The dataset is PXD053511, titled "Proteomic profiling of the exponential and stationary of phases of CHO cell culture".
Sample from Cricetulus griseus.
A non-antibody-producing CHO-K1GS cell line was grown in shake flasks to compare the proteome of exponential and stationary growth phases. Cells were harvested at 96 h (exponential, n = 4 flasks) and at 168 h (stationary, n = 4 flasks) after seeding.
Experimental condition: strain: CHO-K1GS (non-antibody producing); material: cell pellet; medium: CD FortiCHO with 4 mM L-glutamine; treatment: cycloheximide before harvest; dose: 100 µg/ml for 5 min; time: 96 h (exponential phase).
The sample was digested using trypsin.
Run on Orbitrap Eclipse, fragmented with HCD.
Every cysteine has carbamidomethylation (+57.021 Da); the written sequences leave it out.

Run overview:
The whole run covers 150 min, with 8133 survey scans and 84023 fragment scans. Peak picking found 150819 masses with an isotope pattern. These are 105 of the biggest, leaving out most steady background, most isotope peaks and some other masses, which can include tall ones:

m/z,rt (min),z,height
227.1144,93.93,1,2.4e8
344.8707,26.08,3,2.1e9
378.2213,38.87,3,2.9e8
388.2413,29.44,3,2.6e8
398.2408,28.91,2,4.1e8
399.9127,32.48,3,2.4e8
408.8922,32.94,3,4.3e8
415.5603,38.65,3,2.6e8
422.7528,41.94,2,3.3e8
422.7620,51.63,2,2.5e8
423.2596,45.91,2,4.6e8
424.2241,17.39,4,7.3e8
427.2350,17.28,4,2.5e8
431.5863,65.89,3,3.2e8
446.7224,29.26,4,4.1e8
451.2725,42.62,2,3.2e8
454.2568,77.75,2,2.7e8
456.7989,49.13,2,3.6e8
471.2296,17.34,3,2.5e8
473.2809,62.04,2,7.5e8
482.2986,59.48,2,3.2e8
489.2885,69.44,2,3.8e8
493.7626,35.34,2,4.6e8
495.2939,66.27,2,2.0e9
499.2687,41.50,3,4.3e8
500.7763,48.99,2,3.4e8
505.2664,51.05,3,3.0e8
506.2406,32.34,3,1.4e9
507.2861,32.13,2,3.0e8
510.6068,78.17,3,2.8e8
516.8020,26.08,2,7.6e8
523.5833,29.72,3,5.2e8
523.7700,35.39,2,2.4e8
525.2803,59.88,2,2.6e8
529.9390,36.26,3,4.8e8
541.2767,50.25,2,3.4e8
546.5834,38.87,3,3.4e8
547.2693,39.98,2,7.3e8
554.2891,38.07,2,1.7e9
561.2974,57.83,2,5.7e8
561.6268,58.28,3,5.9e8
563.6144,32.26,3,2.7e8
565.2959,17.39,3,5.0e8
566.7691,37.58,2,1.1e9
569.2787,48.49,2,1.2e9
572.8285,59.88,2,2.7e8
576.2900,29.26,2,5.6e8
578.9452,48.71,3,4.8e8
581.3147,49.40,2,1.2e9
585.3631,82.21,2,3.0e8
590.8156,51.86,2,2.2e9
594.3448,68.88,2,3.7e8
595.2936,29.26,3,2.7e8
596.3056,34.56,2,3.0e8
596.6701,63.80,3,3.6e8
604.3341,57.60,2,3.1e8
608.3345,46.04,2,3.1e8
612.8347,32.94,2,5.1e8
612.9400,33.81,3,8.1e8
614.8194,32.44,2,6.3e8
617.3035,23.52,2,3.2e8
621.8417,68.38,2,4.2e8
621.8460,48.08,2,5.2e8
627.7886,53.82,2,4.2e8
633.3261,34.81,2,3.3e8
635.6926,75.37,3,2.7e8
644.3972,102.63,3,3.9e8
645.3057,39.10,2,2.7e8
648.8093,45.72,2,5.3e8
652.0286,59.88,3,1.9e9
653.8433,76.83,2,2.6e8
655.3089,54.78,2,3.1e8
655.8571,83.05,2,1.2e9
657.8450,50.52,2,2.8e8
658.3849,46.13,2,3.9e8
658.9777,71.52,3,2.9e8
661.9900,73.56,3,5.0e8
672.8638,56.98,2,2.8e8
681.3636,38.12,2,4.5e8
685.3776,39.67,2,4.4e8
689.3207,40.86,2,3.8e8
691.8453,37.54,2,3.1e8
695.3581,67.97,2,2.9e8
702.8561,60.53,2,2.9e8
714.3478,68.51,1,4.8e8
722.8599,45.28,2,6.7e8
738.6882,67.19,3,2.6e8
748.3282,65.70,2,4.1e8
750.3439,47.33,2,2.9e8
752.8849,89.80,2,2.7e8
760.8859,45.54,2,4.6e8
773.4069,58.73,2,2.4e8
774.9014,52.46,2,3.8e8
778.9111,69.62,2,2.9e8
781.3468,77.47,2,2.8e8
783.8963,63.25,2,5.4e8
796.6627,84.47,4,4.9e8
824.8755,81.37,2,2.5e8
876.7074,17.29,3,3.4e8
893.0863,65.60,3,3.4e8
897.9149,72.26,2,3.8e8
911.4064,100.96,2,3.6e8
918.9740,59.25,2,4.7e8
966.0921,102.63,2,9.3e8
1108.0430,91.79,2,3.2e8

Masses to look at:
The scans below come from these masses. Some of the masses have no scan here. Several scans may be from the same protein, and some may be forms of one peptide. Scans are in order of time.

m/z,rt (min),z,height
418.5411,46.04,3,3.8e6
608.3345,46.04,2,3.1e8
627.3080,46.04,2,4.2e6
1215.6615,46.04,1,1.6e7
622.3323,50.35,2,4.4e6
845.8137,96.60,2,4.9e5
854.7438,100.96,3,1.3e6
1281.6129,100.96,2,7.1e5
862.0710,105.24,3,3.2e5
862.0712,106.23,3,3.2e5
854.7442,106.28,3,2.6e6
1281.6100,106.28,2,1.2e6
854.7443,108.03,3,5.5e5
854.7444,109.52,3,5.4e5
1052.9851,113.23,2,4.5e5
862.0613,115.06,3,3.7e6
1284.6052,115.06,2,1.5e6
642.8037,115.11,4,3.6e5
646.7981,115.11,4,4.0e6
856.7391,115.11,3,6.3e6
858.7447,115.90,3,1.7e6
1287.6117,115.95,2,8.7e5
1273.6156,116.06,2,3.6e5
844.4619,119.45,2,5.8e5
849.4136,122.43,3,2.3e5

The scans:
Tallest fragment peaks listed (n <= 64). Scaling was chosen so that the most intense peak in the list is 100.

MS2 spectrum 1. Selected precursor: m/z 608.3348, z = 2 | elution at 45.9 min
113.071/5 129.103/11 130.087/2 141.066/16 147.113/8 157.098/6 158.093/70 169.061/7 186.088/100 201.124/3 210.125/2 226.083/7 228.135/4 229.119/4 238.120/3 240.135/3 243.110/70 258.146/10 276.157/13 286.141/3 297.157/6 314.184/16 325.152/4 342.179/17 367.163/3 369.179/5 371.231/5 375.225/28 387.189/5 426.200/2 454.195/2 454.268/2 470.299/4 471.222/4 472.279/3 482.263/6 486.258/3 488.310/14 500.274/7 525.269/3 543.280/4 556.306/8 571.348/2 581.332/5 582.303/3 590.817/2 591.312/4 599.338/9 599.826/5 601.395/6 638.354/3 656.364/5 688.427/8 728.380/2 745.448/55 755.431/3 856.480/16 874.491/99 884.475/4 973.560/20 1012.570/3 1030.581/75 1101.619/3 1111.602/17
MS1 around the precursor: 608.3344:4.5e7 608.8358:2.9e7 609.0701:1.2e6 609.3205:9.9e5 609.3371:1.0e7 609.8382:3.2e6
Potential peptides:
* NAGVEGSLIVEK | 0.99
Protein: 60 kDa heat shock protein, mitochondrial (HSPD1, P18687)
Assigned peaks: 129.103 y1-H2O+, 130.087 y1-NH3+, 147.113 y1+, 157.098 int GV, 158.093 a2+, 169.061 b2-NH3+, 186.088 b2+, 201.124 int SL, 226.083 b3-NH3+, 228.135 int AGV, 229.119 int VE, 243.110 b3+, 258.146 y2-H2O+, 276.157 y2+, 286.141 int GVE, 314.184 a4+, 325.152 b4-NH3+, 342.179 b4+, 371.231 int GSLI, 375.225 y3+, 387.189 int EGSL, 454.195 b5-NH3+, 470.299 y4-H2O+, 471.222 b5+, 488.310 y4+, 599.826 precursor-NH3++, 601.395 y5+, 688.427 y6+, 745.448 y7+, 856.480 y8-H2O+, 874.491 y8+, 973.560 y9+, 1012.570 y10-H2O+, 1030.581 y10+, 1101.619 y11+

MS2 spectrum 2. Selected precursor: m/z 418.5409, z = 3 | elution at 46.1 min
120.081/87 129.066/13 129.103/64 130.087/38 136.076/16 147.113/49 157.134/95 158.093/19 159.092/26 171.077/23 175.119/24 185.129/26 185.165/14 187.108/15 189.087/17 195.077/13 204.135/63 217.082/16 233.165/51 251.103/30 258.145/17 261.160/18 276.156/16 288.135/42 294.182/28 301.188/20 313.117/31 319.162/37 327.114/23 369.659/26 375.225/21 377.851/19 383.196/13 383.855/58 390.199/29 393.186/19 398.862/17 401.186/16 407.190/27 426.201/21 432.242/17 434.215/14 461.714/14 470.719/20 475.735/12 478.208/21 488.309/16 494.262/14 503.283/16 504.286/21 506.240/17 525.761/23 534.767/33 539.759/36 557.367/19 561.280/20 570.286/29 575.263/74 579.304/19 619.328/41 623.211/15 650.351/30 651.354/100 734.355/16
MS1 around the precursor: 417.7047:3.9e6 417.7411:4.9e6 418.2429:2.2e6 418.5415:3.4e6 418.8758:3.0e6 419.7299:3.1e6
Against scan 1, this peptide measures about 37.95 Da heavier. Recurring here: that scan's y1+, y2+, y3+ and y4+.
Potential peptides:
* NAGVEGSLIVEK with a calcium ion in place of two protons (+37.947 Da); the site is not settled | 0.90
Protein: 60 kDa heat shock protein, mitochondrial (HSPD1, P18687)
Assigned peaks: 129.103 y1-H2O+, 130.087 y1-NH3+, 147.113 y1+, 158.093 a2+, 258.145 y2-H2O+, 276.156 y2+, 375.225 y3+, 488.309 y4+, 525.761 y10-H2O++, 534.767 y10++, 561.280 y11-H2O++, 570.286 y11++

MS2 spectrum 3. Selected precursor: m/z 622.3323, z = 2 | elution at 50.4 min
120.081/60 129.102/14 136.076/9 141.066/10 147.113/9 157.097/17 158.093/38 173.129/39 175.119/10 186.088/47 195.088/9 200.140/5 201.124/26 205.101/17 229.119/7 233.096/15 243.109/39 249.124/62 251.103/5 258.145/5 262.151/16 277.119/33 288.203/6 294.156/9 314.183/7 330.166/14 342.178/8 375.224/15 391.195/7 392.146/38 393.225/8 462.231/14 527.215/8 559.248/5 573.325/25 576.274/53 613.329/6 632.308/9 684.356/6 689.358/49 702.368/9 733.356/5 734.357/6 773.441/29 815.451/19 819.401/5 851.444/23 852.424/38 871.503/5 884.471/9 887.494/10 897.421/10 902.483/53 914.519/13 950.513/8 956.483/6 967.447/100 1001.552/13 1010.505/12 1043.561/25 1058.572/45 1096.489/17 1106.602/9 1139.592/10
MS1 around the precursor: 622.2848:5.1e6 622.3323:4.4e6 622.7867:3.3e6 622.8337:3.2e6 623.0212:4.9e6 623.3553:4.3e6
Compared with scan 1, this peptide measures about 28.00 Da heavier. The peaks in common include scan 1's b2+, b3+, b4+, y1+ and y3+. Moved by the same mass: scan 1's y7+ to 773.441, y8+ to 902.483, y9+ to 1001.552, y10+ to 1058.572.
Potential peptides:
* NAGVEGS[Formyl]LIVEK | 0.85
* anything else | 0.15
Protein: 60 kDa heat shock protein, mitochondrial (HSPD1, P18687)
Assigned peaks: 129.102 y1-H2O+, 147.113 y1+, 158.093 a2+, 186.088 b2+, 243.109 b3+, 258.145 y2-H2O+, 314.183 a4+, 342.178 b4+, 375.224 y3+, 613.329 precursor-H2O++, 773.441 y7+, 884.471 y8-H2O+, 902.483 y8+, 1001.552 y9+, 1058.572 y10+

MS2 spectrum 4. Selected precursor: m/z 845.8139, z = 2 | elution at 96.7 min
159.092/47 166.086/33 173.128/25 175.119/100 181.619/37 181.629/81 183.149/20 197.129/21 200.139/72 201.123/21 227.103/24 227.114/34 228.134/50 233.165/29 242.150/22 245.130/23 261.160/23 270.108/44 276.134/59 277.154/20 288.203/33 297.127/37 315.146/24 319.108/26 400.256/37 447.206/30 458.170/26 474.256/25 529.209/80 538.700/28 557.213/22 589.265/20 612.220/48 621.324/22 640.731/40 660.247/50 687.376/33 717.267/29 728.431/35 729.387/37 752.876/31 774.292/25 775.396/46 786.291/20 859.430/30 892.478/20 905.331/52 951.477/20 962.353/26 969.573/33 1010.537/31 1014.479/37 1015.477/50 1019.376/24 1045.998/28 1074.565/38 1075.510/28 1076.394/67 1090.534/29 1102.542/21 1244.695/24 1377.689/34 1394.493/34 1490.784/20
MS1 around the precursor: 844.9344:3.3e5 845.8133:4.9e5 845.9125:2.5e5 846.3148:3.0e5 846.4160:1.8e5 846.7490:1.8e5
Potential peptides:
* DPGMGAMGGMGGGM[Oxidation]GGGMF | 0.98
Protein: 60 kDa heat shock protein, mitochondrial (HSPD1, P18687)
Assigned peaks: 166.086 y1+, 270.108 b3+, 297.127 y2+, 319.108 int GGGM[Oxidation], 458.170 b5+, 529.209 b6+, 660.247 b7+, 717.267 b8+, 774.292 b9+, 786.291 y9+, 905.331 b10+, 962.353 b11+, 1019.376 b12+, 1076.394 b13+, 1394.493 b17+

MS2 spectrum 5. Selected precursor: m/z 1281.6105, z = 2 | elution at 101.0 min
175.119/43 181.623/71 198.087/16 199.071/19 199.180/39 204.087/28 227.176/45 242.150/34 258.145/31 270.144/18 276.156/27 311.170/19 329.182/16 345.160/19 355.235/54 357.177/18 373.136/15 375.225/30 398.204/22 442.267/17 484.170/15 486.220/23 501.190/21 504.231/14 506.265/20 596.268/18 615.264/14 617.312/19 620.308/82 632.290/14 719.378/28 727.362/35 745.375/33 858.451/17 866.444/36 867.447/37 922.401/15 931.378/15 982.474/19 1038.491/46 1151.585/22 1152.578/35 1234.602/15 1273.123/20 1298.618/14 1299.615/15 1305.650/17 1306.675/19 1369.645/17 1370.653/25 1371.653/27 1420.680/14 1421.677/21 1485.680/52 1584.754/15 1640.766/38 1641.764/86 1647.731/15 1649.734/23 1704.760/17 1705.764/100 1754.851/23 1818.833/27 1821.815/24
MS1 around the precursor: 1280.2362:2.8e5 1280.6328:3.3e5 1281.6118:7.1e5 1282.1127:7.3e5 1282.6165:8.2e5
Potential peptides:
* ILQSSSEIGYDAM[Oxidation]LGDFVNMVEK | 0.99
Protein: 60 kDa heat shock protein, mitochondrial (HSPD1, P18687)
Assigned peaks: 199.180 a2+, 227.176 b2+, 258.145 y2-H2O+, 276.156 y2+, 311.170 int LQS-H2O, 329.182 int LQS, 345.160 int VNM, 355.235 b3+, 375.225 y3+, 442.267 b4+, 506.265 y4+, 620.308 y5+, 719.378 y6+, 727.362 b7-H2O+, 745.375 b7+, 858.451 b8+, 866.444 y7+, 867.447 y7+ iso1, 1038.491 y9+, 1151.585 y10+, 1298.618 y11+, 1299.615 y11+ iso1, 1305.650 y12-CH4SO+, 1369.645 y12+, 1370.653 y12+ iso1, 1371.653 y12+ iso2, 1420.680 y13-CH4SO+, 1421.677 y13-CH4SO+ iso1, 1640.766 y15-CH4SO+, 1647.731 y14+, 1704.760 y15+

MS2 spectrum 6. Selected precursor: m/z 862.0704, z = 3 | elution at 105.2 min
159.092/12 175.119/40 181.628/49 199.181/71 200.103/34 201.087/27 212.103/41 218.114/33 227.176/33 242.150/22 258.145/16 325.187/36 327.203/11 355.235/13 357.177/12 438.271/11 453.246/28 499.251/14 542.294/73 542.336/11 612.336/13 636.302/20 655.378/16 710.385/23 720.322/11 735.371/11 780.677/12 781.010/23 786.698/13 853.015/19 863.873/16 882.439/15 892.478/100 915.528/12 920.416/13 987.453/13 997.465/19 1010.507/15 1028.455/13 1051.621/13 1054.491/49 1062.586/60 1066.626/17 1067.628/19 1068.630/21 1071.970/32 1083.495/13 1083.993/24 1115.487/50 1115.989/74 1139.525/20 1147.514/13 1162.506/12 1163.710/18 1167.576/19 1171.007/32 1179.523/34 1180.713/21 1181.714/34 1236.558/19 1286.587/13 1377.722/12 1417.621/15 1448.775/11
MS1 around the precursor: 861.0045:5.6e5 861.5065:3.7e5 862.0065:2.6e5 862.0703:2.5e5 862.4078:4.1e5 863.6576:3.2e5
Potential peptides:
* ILQSSSEIGYDAMLGDFVNM[Oxidation]VEK with a sodium ion in place of a proton (+21.982 Da) (unlocalised) | 0.90
Protein: 60 kDa heat shock protein, mitochondrial (HSPD1, P18687)
Assigned peaks: 199.181 a2+, 227.176 b2+, 258.145 y2-H2O+, 355.235 b3+, 636.302 y5+, 735.371 y6+, 863.873 y15++, 882.439 y7+, 920.416 y16++, 997.465 y8+, 1028.455 y18++, 1054.491 y9+, 1071.970 y19++, 1083.495 y20-CH4SO++, 1083.993 y20-CH4SO++ iso1, 1115.487 y20++, 1115.989 y20++ iso1, 1147.514 y21-CH4SO++, 1167.576 y10+, 1171.007 y21-NH3++, 1179.523 y21++, 1286.587 b12+, 1417.621 b13+

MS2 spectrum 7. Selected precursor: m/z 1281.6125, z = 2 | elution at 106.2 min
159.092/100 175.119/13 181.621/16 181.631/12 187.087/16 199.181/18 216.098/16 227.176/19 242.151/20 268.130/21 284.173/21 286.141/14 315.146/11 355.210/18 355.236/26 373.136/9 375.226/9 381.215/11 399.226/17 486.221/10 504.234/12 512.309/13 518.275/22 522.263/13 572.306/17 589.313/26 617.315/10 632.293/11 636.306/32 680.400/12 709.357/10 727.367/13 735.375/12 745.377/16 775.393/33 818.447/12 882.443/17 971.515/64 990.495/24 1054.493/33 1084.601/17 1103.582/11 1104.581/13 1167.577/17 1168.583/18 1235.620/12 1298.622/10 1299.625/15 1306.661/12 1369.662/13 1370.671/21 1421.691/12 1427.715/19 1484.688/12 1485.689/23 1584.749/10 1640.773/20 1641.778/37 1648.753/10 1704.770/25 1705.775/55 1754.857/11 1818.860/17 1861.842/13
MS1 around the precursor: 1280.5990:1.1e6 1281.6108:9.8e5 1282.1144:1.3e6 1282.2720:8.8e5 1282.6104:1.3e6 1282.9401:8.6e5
The same precursor as scan 5, but 5 min later. A modification may sit on another residue here, which would move the fragments between the two sites. The peaks in common include that scan's b2+, b3+, b7+, y3+, y11+, y12+ and y15+.
Potential peptides:
* ILQSSSEIGYDAMLGDFVNM[Oxidation]VEK | 0.99
Protein: 60 kDa heat shock protein, mitochondrial (HSPD1, P18687)
Assigned peaks: 199.181 a2+, 227.176 b2+, 286.141 int LGD, 355.236 b3+, 375.226 y3+, 522.263 y4+, 572.306 y5-CH4SO+, 636.306 y5+, 727.367 b7-H2O+, 735.375 y6+, 745.377 b7+, 818.447 y7-CH4SO+, 882.443 y7+, 990.495 y9-CH4SO+, 1054.493 y9+, 1103.582 y10-CH4SO+, 1104.581 y10-CH4SO+ iso1, 1167.577 y10+, 1168.583 y10+ iso1, 1298.622 y11+, 1299.625 y11+ iso1, 1369.662 y12+, 1370.671 y12+ iso1, 1484.688 y13+, 1640.773 y15-CH4SO+, 1641.778 y15-CH4SO+ iso1, 1704.770 y15+
Probable second peptide in the scan: GAWPSTLLSVQNVIDCGNAGSCEGGNDLPVWAYAHK (3+, m/z 1281.94): 284.173 y2+, 315.146 b3+, 355.210 y3+, 518.275 y4+, 589.313 y5+, 775.393 y6+, 971.515 y8+, 1084.601 y9+, 1427.715 y13+

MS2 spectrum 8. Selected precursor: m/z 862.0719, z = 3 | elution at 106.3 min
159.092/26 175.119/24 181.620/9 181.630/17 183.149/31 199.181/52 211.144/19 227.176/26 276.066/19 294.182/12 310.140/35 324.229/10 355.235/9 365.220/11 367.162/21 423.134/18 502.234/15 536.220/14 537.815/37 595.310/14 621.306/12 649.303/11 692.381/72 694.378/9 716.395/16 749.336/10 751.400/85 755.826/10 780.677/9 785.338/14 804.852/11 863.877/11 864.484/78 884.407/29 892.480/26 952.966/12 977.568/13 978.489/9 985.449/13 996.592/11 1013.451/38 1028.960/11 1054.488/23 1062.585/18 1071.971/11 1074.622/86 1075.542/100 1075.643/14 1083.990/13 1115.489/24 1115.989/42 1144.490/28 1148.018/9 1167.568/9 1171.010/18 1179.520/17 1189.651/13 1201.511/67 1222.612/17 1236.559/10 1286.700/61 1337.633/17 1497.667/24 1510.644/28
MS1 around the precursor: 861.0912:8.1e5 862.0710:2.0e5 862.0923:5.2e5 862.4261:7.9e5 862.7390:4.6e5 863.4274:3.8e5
Potential peptides:
* ILQSSSEIGYDAMLGDFVNM[Oxidation]VEK plus a sodium ion in place of a proton (+21.982 Da), site not determined | 0.40
* anything else | 0.60
Protein: 60 kDa heat shock protein, mitochondrial (HSPD1, P18687), if the peptide is right
Assigned peaks: 199.181 a2+, 227.176 b2+, 310.140 y5-NH3++, 355.235 b3+, 863.877 y15++, 1054.488 y9+, 1071.971 y19++, 1115.489 y20++, 1115.989 y20++ iso1, 1167.568 y10+, 1171.010 y21-NH3++, 1179.520 y21++

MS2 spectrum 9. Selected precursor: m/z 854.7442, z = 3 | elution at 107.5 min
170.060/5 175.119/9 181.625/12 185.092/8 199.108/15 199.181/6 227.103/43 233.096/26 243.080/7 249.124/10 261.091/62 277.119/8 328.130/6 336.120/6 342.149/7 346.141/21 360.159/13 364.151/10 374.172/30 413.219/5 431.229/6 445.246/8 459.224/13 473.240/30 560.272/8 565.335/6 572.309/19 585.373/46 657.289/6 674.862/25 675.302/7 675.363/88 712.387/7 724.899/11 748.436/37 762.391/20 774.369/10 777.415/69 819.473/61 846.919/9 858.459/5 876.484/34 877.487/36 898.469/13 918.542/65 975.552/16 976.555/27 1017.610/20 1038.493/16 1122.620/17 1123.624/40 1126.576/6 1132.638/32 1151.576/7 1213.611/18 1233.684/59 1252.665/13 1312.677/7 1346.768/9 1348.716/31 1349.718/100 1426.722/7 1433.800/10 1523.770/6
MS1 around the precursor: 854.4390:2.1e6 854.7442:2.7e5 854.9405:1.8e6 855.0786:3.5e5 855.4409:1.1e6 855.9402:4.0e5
The same neutral mass as scan 5, at another charge, but 6 min later. The peaks in common include that scan's b8+, y9+ and y10+.
Potential peptides:
* ILQSSSEIGYDAM[Oxidation]LGDFVNMVEK | 0.60
* anything else | 0.40
Protein: 60 kDa heat shock protein, mitochondrial (HSPD1, P18687), if the peptide is right
Assigned peaks: 199.181 a2+, 858.459 b8+, 898.469 b9-NH3+, 1038.493 y9+, 1151.576 y10+
Probable second peptide in the scan: EMVPEFVVPDLTGFK (2+, m/z 854.44): 261.091 b2+, 360.159 b3+, 565.335 y5+, 777.415 y7+, 876.484 y8+, 975.552 y9+, 1122.620 y10+, 1348.716 y12+

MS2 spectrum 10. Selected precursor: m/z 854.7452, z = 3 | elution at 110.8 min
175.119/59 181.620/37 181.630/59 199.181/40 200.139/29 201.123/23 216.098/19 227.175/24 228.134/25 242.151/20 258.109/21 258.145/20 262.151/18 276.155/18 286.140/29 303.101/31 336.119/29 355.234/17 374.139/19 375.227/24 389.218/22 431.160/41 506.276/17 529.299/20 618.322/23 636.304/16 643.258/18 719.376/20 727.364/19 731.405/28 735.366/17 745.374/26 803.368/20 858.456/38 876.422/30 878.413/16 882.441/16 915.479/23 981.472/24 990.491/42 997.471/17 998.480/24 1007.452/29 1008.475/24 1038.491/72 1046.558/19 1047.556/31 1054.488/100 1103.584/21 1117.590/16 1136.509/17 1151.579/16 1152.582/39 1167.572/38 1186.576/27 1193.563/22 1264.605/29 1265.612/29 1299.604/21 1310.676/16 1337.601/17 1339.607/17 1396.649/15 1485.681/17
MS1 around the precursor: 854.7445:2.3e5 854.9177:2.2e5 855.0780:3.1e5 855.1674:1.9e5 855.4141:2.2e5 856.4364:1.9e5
The same neutral mass as scan 7, at another charge, but 5 min later. The peaks in common include that scan's b3+, b7+, y3+, y5+, y6+, y7+, y9+ and y10+.
Potential peptides:
* ILQSSSEIGYDAMLGDFVNM[Oxidation]VEK | 0.99
Protein: 60 kDa heat shock protein, mitochondrial (HSPD1, P18687)
Assigned peaks: 199.181 a2+, 227.175 b2+, 258.145 y2-H2O+, 276.155 y2+, 286.140 int LGD, 336.119 int GYD, 355.234 b3+, 375.227 y3+, 529.299 b5+, 636.304 y5+, 727.364 b7-H2O+, 735.366 y6+, 745.374 b7+, 858.456 b8+, 882.441 y7+, 915.479 b9+, 990.491 y9-CH4SO+, 997.471 y8+, 1054.488 y9+, 1167.572 y10+, 1193.563 b11+, 1264.605 b12+, 1265.612 b12+ iso1
Probable second peptide in the scan: LFQVSTLDAALSGNLSGAEGFTTQEDQEMLSR (4+, m/z 854.67): 175.119 y1+, 262.151 y2+, 389.218 b3+, 506.276 y4+, 1007.452 y8+, 1046.558 b10+, 1337.601 y11+

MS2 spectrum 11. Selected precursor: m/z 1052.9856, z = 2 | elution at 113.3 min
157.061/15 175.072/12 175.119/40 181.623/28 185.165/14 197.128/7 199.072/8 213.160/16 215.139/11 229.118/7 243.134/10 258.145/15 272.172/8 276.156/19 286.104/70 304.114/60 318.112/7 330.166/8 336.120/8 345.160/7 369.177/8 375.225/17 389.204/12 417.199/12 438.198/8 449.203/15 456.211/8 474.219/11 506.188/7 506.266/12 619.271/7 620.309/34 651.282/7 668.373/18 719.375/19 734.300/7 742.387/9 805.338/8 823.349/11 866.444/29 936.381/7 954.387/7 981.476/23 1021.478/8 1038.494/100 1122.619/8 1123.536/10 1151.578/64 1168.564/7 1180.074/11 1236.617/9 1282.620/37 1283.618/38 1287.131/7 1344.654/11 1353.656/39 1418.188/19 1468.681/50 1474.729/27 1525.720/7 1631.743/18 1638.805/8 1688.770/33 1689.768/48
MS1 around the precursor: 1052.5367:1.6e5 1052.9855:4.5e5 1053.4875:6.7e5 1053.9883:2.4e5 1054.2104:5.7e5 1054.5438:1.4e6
Relative to scan 5, this peptide measures about 457.25 Da lighter. The peaks in common include that scan's y2+, y3+, y4+, y5+, y6+, y7+, y9+ and y10+.
Potential peptides:
* SSEIGYDAMLGDFVNMVEK | 0.99
Protein: 60 kDa heat shock protein, mitochondrial (HSPD1, P18687)
Assigned peaks: 157.061 b2-H2O+, 175.072 b2+, 215.139 int EI-CO, 229.118 int VE, 243.134 int EI, 258.145 y2-H2O+, 276.156 y2+, 286.104 b3-H2O+, 304.114 b3+, 318.112 int DAM, 330.166 int SEI, 336.120 int GYD, 345.160 int VNM, 375.225 y3+, 389.204 a4+, 417.199 b4+, 449.203 int IGYD, 456.211 b5-H2O+, 474.219 b5+, 506.266 y4+, 619.271 b6-H2O+, 620.309 y5+, 719.375 y6+, 734.300 b7-H2O+, 805.338 b8-H2O+, 823.349 b8+, 866.444 y7+, 936.381 b9-H2O+, 954.387 b9+, 981.476 y8+, 1038.494 y9+, 1151.578 y10+, 1282.620 y11+, 1283.618 y11+ iso1, 1353.656 y12+, 1468.681 y13+, 1631.743 y14+, 1688.770 y15+, 1689.768 y15+ iso1

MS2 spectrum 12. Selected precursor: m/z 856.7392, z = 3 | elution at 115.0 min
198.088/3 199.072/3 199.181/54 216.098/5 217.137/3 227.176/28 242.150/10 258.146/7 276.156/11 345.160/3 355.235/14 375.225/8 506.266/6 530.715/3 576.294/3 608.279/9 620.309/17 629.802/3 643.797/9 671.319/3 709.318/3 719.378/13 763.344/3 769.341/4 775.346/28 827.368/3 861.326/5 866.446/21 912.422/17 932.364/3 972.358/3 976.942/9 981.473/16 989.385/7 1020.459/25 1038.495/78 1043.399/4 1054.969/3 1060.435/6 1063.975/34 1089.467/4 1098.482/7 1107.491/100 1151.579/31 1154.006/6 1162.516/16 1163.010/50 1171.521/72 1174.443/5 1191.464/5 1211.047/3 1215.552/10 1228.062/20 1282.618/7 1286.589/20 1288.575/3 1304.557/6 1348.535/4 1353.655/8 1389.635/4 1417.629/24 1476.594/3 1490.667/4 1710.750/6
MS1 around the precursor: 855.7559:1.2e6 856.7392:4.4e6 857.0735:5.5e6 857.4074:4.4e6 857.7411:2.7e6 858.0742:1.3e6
Relative to scan 6, the neutral mass is about 15.99 Da lighter. Shared peaks include that scan's b2+, b3+, b12+ and b13+. Moved by the same mass: that scan's y5+ to 620.309, y6+ to 719.378, y7+ to 866.446, y8+ to 981.473, y9+ to 1038.495.
Potential peptides:
* ILQSSSEIGYDAMLGDFVNMVEK with a sodium ion in place of a proton (+21.982 Da) (unlocalised) | 0.90
Protein: 60 kDa heat shock protein, mitochondrial (HSPD1, P18687)
Assigned peaks: 198.088 int QS-H2O, 199.181 a2+, 216.098 int QS, 227.176 b2+, 242.150 int LQ, 258.146 y2-H2O+, 276.156 y2+, 345.160 int VNM, 355.235 b3+, 375.225 y3+, 506.266 y4+, 576.294 y10++, 620.309 y5+, 719.378 y6+, 827.368 y14++, 866.446 y7+, 912.422 y16++, 976.942 y17++, 981.473 y8+, 1020.459 y18++, 1038.495 y9+, 1054.969 y19-H2O++, 1063.975 y19++, 1098.482 y20-H2O++, 1107.491 y20++, 1151.579 y10+, 1162.516 y21-H2O++, 1163.010 y21-NH3++, 1171.521 y21++, 1215.552 b11+, 1228.062 y22++, 1282.618 y11+, 1286.589 b12+, 1353.655 y12+, 1389.635 a13+, 1417.629 b13+, 1490.667 y13+, 1710.750 y15+

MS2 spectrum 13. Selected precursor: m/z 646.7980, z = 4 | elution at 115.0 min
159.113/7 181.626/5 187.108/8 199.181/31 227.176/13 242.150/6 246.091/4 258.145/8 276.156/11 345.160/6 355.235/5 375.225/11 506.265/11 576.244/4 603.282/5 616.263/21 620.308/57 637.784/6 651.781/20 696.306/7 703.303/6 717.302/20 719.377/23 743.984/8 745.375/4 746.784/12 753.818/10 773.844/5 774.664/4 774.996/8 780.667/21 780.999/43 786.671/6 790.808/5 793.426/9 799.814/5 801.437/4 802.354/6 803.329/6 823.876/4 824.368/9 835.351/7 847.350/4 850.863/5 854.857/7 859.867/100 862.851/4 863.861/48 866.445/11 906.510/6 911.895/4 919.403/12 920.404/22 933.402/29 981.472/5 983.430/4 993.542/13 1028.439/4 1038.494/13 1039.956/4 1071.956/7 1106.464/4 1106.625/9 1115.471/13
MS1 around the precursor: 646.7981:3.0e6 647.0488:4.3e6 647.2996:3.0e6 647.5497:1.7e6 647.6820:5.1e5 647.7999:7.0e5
Compared with scan 12, the neutral mass is about 15.97 Da heavier. Recurring here: scan 12's y2+, y3+, y4+, y5+, y6+, y7+, y8+ and y9+. Moved by the same mass, divided by the ion's charge: that scan's y14++ to 835.351, y16++ to 920.404, y18++ to 1028.439, y19++ to 1071.956, y20++ to 1115.471.
Potential peptides:
* ILQSSSEIGYDAMLGDFVNMVEK with a calcium ion in place of two protons (+37.947 Da) (unlocalised) | 0.90
Protein: 60 kDa heat shock protein, mitochondrial (HSPD1, P18687)
Assigned peaks: 199.181 a2+, 227.176 b2+, 242.150 int LQ, 246.091 int NM, 258.145 y2-H2O+, 276.156 y2+, 345.160 int VNM, 355.235 b3+, 375.225 y3+, 506.265 y4+, 603.282 y5-NH3+, 620.308 y5+, 719.377 y6+, 745.375 b7+, 753.818 y13++, 835.351 y14++, 854.857 y15-H2O++, 863.861 y15++, 866.445 y7+, 911.895 y16-NH3++, 920.404 y16++, 981.472 y8+, 1028.439 y18++, 1038.494 y9+, 1071.956 y19++, 1106.464 y20-H2O++, 1115.471 y20++

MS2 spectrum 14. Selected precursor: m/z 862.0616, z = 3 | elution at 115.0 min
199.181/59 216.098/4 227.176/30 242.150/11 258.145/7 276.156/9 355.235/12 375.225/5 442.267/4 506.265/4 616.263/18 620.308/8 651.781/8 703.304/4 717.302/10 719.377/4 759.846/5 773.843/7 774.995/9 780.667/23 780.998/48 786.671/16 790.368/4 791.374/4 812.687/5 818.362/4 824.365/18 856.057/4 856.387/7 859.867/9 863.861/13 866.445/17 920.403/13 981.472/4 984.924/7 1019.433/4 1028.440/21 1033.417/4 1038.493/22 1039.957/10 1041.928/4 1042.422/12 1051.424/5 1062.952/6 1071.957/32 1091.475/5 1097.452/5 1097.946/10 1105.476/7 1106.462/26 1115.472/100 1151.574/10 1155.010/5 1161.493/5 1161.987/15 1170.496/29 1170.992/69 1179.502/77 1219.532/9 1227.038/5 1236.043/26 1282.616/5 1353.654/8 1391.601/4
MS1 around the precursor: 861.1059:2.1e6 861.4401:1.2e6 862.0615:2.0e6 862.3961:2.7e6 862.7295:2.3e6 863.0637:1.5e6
Same neutral mass as scan 13, at another charge and at about the same time. The peaks in common include scan 13's y7+, y8+, y9+, y15++, y16++, y18++, y19++ and y20++.
Potential peptides:
* ILQSSSEIGYDAMLGDFVNMVEK and a calcium ion in place of two protons (+37.947 Da), position not fixed by the fragments | 0.90
Protein: 60 kDa heat shock protein, mitochondrial (HSPD1, P18687)
Assigned peaks: 199.181 a2+, 216.098 int QS, 227.176 b2+, 242.150 int LQ, 258.145 y2-H2O+, 276.156 y2+, 355.235 b3+, 375.225 y3+, 442.267 b4+, 506.265 y4+, 620.308 y5+, 719.377 y6+, 786.671 y21+++, 824.365 y22+++, 856.057 precursor-H2O+++, 856.387 precursor-NH3+++, 863.861 y15++, 866.445 y7+, 920.403 y16++, 981.472 y8+, 984.924 y17++, 1019.433 y18-H2O++, 1028.440 y18++, 1038.493 y9+, 1062.952 y19-H2O++, 1071.957 y19++, 1106.462 y20-H2O++, 1115.472 y20++, 1151.574 y10+, 1170.496 y21-H2O++, 1170.992 y21-NH3++, 1179.502 y21++, 1227.038 y22-H2O++, 1236.043 y22++, 1282.616 y11+, 1353.654 y12+

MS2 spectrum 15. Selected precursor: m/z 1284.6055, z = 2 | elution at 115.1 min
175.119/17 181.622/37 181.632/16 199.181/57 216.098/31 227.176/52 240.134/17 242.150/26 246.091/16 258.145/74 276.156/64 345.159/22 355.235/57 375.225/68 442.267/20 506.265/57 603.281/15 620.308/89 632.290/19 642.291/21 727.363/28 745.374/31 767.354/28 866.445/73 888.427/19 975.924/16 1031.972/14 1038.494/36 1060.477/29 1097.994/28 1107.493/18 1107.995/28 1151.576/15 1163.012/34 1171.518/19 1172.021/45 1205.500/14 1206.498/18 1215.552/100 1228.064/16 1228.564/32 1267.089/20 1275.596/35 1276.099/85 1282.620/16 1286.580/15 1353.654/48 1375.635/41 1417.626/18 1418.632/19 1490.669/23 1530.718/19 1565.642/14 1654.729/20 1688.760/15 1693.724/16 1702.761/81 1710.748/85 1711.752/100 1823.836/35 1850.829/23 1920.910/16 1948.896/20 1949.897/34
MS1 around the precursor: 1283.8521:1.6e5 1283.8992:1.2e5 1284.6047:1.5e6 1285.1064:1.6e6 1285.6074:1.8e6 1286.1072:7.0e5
Same neutral mass as scan 12, at another charge and at about the same time. Recurring here: that scan's y10+, y11+, y12+, y13+, y15+, y20++, y21++ and y22++.
Potential peptides:
* ILQSSSEIGYDAMLGDFVNMVEK + a sodium ion in place of a proton (+21.982 Da) (site open) | 0.90
Protein: 60 kDa heat shock protein, mitochondrial (HSPD1, P18687)
Assigned peaks: 199.181 a2+, 216.098 int QS, 227.176 b2+, 242.150 int LQ, 246.091 int NM, 258.145 y2-H2O+, 276.156 y2+, 345.159 int VNM, 355.235 b3+, 375.225 y3+, 442.267 b4+, 506.265 y4+, 603.281 y5-NH3+, 620.308 y5+, 727.363 b7-H2O+, 745.374 b7+, 866.445 y7+, 1038.494 y9+, 1107.493 y20++, 1107.995 y20++ iso1, 1151.576 y10+, 1163.012 y21-NH3++, 1171.518 y21++, 1172.021 y21++ iso1, 1215.552 b11+, 1228.064 y22++, 1228.564 y22++ iso1, 1275.596 precursor-H2O++, 1276.099 precursor-NH3++, 1282.620 y11+, 1286.580 b12+, 1353.654 y12+, 1417.626 b13+, 1418.632 b13+ iso1, 1490.669 y13+, 1530.718 b14+, 1693.724 y15-NH3+, 1702.761 b16+, 1710.748 y15+, 1711.752 y15+ iso1, 1823.836 y16+, 1920.910 a18+, 1948.896 b18+, 1949.897 b18+ iso1

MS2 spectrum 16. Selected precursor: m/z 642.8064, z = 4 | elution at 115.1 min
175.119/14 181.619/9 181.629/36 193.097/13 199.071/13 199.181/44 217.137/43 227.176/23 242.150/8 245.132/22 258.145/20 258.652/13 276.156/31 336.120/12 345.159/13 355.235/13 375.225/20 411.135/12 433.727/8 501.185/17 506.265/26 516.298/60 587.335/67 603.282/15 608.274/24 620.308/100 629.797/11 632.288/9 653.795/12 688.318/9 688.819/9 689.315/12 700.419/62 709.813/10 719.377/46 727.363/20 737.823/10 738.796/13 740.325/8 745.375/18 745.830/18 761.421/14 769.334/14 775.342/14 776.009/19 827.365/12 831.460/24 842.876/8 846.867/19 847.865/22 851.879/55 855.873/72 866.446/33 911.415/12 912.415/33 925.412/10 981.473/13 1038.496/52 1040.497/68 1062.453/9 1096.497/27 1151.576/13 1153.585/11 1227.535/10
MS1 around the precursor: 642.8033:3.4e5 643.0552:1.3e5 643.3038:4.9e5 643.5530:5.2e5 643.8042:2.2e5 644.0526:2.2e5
Same neutral mass as scan 15, in a different charge state and at about the same time. Shared peaks include scan 15's b7+, y2+, y3+, y4+, y5+, y7+, y9+ and y10+.
Potential peptides:
* ILQSSSEIGYDAMLGDFVNMVEK with a sodium ion in place of a proton (+21.982 Da) (unlocalised) | 0.90
Protein: 60 kDa heat shock protein, mitochondrial (HSPD1, P18687)
Assigned peaks: 199.181 a2+, 217.137 int ML-CO, 227.176 b2+, 242.150 int LQ, 245.132 int ML, 258.145 y2-H2O+, 276.156 y2+, 345.159 int VNM, 355.235 b3+, 375.225 y3+, 433.727 y7++, 506.265 y4+, 603.282 y5-NH3+, 620.308 y5+, 719.377 y6+, 727.363 b7-H2O+, 745.375 b7+, 745.830 y13++, 827.365 y14++, 846.867 y15-H2O++, 855.873 y15++, 866.446 y7+, 912.415 y16++, 981.473 y8+, 1038.496 y9+, 1151.576 y10+

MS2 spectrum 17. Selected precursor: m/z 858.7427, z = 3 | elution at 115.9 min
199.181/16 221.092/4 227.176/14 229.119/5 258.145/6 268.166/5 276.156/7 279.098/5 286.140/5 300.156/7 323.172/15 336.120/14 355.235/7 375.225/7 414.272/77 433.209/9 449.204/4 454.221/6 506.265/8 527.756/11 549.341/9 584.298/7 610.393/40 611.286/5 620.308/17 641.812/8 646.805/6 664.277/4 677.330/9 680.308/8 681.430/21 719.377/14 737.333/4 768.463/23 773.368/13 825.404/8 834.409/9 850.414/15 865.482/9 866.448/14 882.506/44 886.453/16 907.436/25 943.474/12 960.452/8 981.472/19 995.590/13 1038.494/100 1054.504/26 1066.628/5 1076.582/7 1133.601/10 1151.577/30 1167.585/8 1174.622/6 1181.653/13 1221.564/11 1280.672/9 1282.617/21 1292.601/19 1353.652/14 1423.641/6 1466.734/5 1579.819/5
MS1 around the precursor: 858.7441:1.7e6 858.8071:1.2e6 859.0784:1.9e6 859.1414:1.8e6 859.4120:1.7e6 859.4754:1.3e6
Potential peptides:
* ILQSS[Formyl]SEIGYDAMLGDFVNMVEK | 0.30
* ILQSSS[Formyl]EIGYDAMLGDFVNMVEK | 0.30
* ILQS[Formyl]SSEIGYDAMLGDFVNMVEK | 0.30
Protein: 60 kDa heat shock protein, mitochondrial (HSPD1, P18687)
Assigned peaks, taking the likeliest candidate: 199.181 a2+, 221.092 int GY, 227.176 b2+, 229.119 int VE, 258.145 y2-H2O+, 276.156 y2+, 279.098 int YD, 286.140 int LGD, 300.156 int EIG, 336.120 int GYD, 355.235 b3+, 375.225 y3+, 433.209 int LGDF, 449.204 int IGYD, 506.265 y4+, 620.308 y5+, 641.812 y11++, 677.330 y12++, 719.377 y6+, 773.368 b7+, 866.448 y7+, 886.453 b8+, 943.474 b9+, 981.472 y8+, 1038.494 y9+, 1151.577 y10+, 1221.564 b11+, 1282.617 y11+, 1292.601 b12+, 1353.652 y12+, 1423.641 b13+

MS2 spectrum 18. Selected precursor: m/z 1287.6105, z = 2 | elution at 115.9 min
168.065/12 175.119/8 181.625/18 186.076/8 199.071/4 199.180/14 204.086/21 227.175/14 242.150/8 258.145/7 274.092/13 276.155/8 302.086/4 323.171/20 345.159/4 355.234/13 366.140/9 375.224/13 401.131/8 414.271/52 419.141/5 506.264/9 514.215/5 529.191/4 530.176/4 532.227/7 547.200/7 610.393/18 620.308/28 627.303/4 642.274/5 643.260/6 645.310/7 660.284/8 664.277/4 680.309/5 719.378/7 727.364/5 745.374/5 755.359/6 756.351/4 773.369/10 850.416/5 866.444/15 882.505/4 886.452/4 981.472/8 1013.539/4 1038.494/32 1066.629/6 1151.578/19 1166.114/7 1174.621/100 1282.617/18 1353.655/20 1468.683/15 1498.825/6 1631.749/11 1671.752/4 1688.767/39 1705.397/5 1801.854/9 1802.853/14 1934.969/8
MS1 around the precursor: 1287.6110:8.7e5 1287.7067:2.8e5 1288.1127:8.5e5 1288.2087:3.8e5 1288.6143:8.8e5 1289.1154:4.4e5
Potential peptides:
* ILQS[Formyl]SSEIGYDAMLGDFVNMVEK | 0.30
* ILQSS[Formyl]SEIGYDAMLGDFVNMVEK | 0.30
* ILQSSS[Formyl]EIGYDAMLGDFVNMVEK | 0.30
Protein: 60 kDa heat shock protein, mitochondrial (HSPD1, P18687)
Assigned peaks, taking the likeliest candidate: 199.180 a2+, 227.175 b2+, 242.150 int LQ, 258.145 y2-H2O+, 276.155 y2+, 345.159 int VNM, 355.234 b3+, 375.224 y3+, 419.141 int S[Formyl]SSE, 506.264 y4+, 620.308 y5+, 627.303 b6-NH3+, 719.378 y6+, 745.374 a7+, 755.359 b7-H2O+, 773.369 b7+, 866.444 y7+, 886.452 b8+, 981.472 y8+, 1038.494 y9+, 1151.578 y10+, 1282.617 y11+, 1353.655 y12+, 1468.683 y13+, 1631.749 y14+, 1671.752 y15-NH3+, 1688.767 y15+, 1801.854 y16+, 1802.853 y16+ iso1

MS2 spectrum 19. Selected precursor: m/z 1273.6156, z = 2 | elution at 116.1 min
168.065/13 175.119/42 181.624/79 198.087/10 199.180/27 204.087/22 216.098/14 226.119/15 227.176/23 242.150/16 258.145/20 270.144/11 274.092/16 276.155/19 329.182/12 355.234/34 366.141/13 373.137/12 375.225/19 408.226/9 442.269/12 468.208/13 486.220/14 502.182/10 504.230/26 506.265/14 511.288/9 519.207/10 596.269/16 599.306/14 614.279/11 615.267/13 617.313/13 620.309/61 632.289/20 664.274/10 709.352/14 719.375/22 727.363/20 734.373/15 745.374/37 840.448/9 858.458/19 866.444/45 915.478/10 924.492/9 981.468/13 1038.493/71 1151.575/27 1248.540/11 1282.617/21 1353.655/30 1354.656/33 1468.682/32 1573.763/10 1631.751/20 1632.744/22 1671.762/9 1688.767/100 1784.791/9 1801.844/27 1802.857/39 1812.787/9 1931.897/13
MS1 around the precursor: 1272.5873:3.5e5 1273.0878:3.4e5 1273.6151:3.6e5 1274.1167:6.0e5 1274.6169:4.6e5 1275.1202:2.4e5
Compared with scan 5, the neutral mass is about 15.99 Da lighter. The peaks in common include that scan's y2+, y3+, y4+, y5+, y6+, y7+, y9+ and y10+. Shifted by that mass: that scan's y11+ to 1282.617, y12+ to 1353.655, y14+ to 1631.751, y15+ to 1688.767.
Potential peptides:
* ILQSSSEIGYDAMLGDFVNMVEK | 0.99
Protein: 60 kDa heat shock protein, mitochondrial (HSPD1, P18687)
Assigned peaks: 198.087 int QS-H2O, 199.180 a2+, 216.098 int QS, 227.176 b2+, 242.150 int LQ, 258.145 y2-H2O+, 276.155 y2+, 329.182 int LQS, 355.234 b3+, 375.225 y3+, 442.269 b4+, 506.265 y4+, 511.288 b5-H2O+, 599.306 b6-NH3+, 620.309 y5+, 719.375 y6+, 727.363 b7-H2O+, 745.374 b7+, 840.448 b8-H2O+, 858.458 b8+, 866.444 y7+, 915.478 b9+, 981.468 y8+, 1038.493 y9+, 1151.575 y10+, 1282.617 y11+, 1353.655 y12+, 1354.656 y12+ iso1, 1468.682 y13+, 1631.751 y14+, 1632.744 y14+ iso1, 1688.767 y15+, 1801.844 y16+, 1802.857 y16+ iso1

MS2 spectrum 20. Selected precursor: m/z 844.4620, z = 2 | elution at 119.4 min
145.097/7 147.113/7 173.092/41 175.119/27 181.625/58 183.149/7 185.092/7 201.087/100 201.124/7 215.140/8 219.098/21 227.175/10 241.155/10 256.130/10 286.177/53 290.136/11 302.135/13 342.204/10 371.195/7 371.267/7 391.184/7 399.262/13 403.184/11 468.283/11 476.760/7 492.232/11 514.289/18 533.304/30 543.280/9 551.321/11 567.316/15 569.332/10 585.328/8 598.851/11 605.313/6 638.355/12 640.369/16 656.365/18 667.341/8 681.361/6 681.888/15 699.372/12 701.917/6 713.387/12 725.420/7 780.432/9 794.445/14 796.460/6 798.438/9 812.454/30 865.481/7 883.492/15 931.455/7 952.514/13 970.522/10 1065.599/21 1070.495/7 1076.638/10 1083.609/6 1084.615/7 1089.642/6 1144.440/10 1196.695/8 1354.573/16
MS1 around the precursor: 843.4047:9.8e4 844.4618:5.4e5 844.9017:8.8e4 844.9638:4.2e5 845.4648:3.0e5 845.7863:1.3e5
Potential peptides:
* TALLDAAGVASLLTTAEA | 0.99
Protein: 60 kDa heat shock protein, mitochondrial (HSPD1, P18687)
Assigned peaks: 145.097 a2+, 173.092 b2+, 201.087 y2-H2O+, 201.124 int SL, 215.140 int LT, 219.098 y2+, 227.175 int LL, 286.177 b3+, 290.136 y3+, 302.135 int TAE, 342.204 int LLD, 371.195 int LDAA, 371.267 a4+, 391.184 y4+, 399.262 b4+, 403.184 int TTAE, 492.232 y5+, 514.289 b5+, 567.316 b6-H2O+, 585.328 b6+, 605.313 y6+, 638.355 b7-H2O+, 656.365 b7+, 713.387 b8+, 794.445 b9-H2O+, 812.454 b9+, 865.481 b10-H2O+, 883.492 b10+, 952.514 b11-H2O+, 970.522 b11+, 1065.599 b12-H2O+, 1083.609 b12+, 1084.615 b12+ iso1, 1196.695 b13+

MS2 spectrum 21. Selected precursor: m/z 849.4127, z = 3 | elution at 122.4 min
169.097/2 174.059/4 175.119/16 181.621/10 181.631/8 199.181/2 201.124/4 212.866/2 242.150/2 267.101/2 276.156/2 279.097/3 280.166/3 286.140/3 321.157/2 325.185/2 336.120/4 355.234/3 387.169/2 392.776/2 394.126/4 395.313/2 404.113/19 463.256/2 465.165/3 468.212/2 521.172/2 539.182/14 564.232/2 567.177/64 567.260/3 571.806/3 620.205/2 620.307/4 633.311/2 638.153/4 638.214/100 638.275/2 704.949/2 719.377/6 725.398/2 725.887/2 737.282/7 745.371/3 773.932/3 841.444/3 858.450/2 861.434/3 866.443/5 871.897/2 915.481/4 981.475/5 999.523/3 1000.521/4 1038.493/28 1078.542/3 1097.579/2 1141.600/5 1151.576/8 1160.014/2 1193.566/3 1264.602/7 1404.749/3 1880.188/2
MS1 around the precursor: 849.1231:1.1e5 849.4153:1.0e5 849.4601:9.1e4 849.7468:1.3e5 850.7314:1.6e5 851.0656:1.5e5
Same neutral mass as scan 19, in a different charge state, but 6 min later. The peaks in common include scan 19's b9+, y2+, y5+, y6+, y7+, y8+, y9+ and y10+.
Potential peptides:
* ILQSSSEIGYDAMLGDFVNMVEK | 0.99
Protein: 60 kDa heat shock protein, mitochondrial (HSPD1, P18687)
Assigned peaks: 199.181 a2+, 276.156 y2+, 286.140 int LGD, 336.120 int GYD, 355.234 b3+, 620.307 y5+, 719.377 y6+, 745.371 b7+, 858.450 b8+, 866.443 y7+, 915.481 b9+, 981.475 y8+, 1038.493 y9+, 1078.542 b10+, 1151.576 y10+, 1193.566 b11+, 1264.602 b12+

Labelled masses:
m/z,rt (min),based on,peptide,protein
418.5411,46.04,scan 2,NAGVEGSLIVEK with a calcium ion in place of two protons (+37.947 Da); the site is not settled,HSPD1
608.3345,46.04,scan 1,NAGVEGSLIVEK,HSPD1
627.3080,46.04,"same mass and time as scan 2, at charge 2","NAGVEGSLIVEK, carrying a calcium ion in place of two protons (+37.947 Da) at an undetermined site",HSPD1
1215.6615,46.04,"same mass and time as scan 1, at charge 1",NAGVEGSLIVEK,HSPD1
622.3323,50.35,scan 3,NAGVEGS[Formyl]LIVEK,HSPD1
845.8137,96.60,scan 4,DPGMGAMGGMGGGM[Oxidation]GGGMF,HSPD1
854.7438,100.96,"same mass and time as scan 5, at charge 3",ILQSSSEIGYDAM[Oxidation]LGDFVNMVEK,HSPD1
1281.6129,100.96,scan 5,ILQSSSEIGYDAM[Oxidation]LGDFVNMVEK,HSPD1
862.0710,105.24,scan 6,"ILQSSSEIGYDAMLGDFVNM[Oxidation]VEK and a sodium ion in place of a proton (+21.982 Da), position not fixed by the fragments",HSPD1
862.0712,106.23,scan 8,"ILQSSSEIGYDAMLGDFVNM[Oxidation]VEK and a sodium ion in place of a proton (+21.982 Da), position not fixed by the fragments (only a guess)","HSPD1, if the peptide is right"
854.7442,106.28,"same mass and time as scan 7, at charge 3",ILQSSSEIGYDAMLGDFVNM[Oxidation]VEK,HSPD1
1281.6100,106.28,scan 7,ILQSSSEIGYDAMLGDFVNM[Oxidation]VEK,HSPD1
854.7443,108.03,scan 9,ILQSSSEIGYDAM[Oxidation]LGDFVNMVEK (uncertain),"HSPD1, if the peptide is right"
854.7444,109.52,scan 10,ILQSSSEIGYDAMLGDFVNM[Oxidation]VEK,HSPD1
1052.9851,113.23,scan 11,SSEIGYDAMLGDFVNMVEK,HSPD1
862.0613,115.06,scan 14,"ILQSSSEIGYDAMLGDFVNMVEK, carrying a calcium ion in place of two protons (+37.947 Da) at an undetermined site",HSPD1
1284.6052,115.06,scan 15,"ILQSSSEIGYDAMLGDFVNMVEK, carrying a sodium ion in place of a proton (+21.982 Da) at an undetermined site",HSPD1
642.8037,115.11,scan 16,ILQSSSEIGYDAMLGDFVNMVEK with a sodium ion in place of a proton (+21.982 Da); the site is not settled,HSPD1
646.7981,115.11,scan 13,"ILQSSSEIGYDAMLGDFVNMVEK plus a calcium ion in place of two protons (+37.947 Da), site not determined",HSPD1
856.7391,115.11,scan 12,ILQSSSEIGYDAMLGDFVNMVEK with a sodium ion in place of a proton (+21.982 Da) (unlocalised),HSPD1
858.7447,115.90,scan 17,ILQSS[Formyl]SEIGYDAMLGDFVNMVEK (site uncertain),HSPD1
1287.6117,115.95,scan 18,ILQS[Formyl]SSEIGYDAMLGDFVNMVEK (site uncertain),HSPD1
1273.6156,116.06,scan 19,ILQSSSEIGYDAMLGDFVNMVEK,HSPD1
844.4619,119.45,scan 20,TALLDAAGVASLLTTAEA,HSPD1
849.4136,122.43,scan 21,ILQSSSEIGYDAMLGDFVNMVEK,HSPD1

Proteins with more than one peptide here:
- Scans 1, 2, 3, 4, 5, 6, 7, 10, 11, 12, 13, 14, 15, 16, 17, 18, 19, 20 and 21: 5 peptides of 60 kDa heat shock protein, mitochondrial (HSPD1, P18687). These scans cover residues 482-516, 527-544 and 555-573 of its 573 residues. Scans 8 and 9 may belong here too.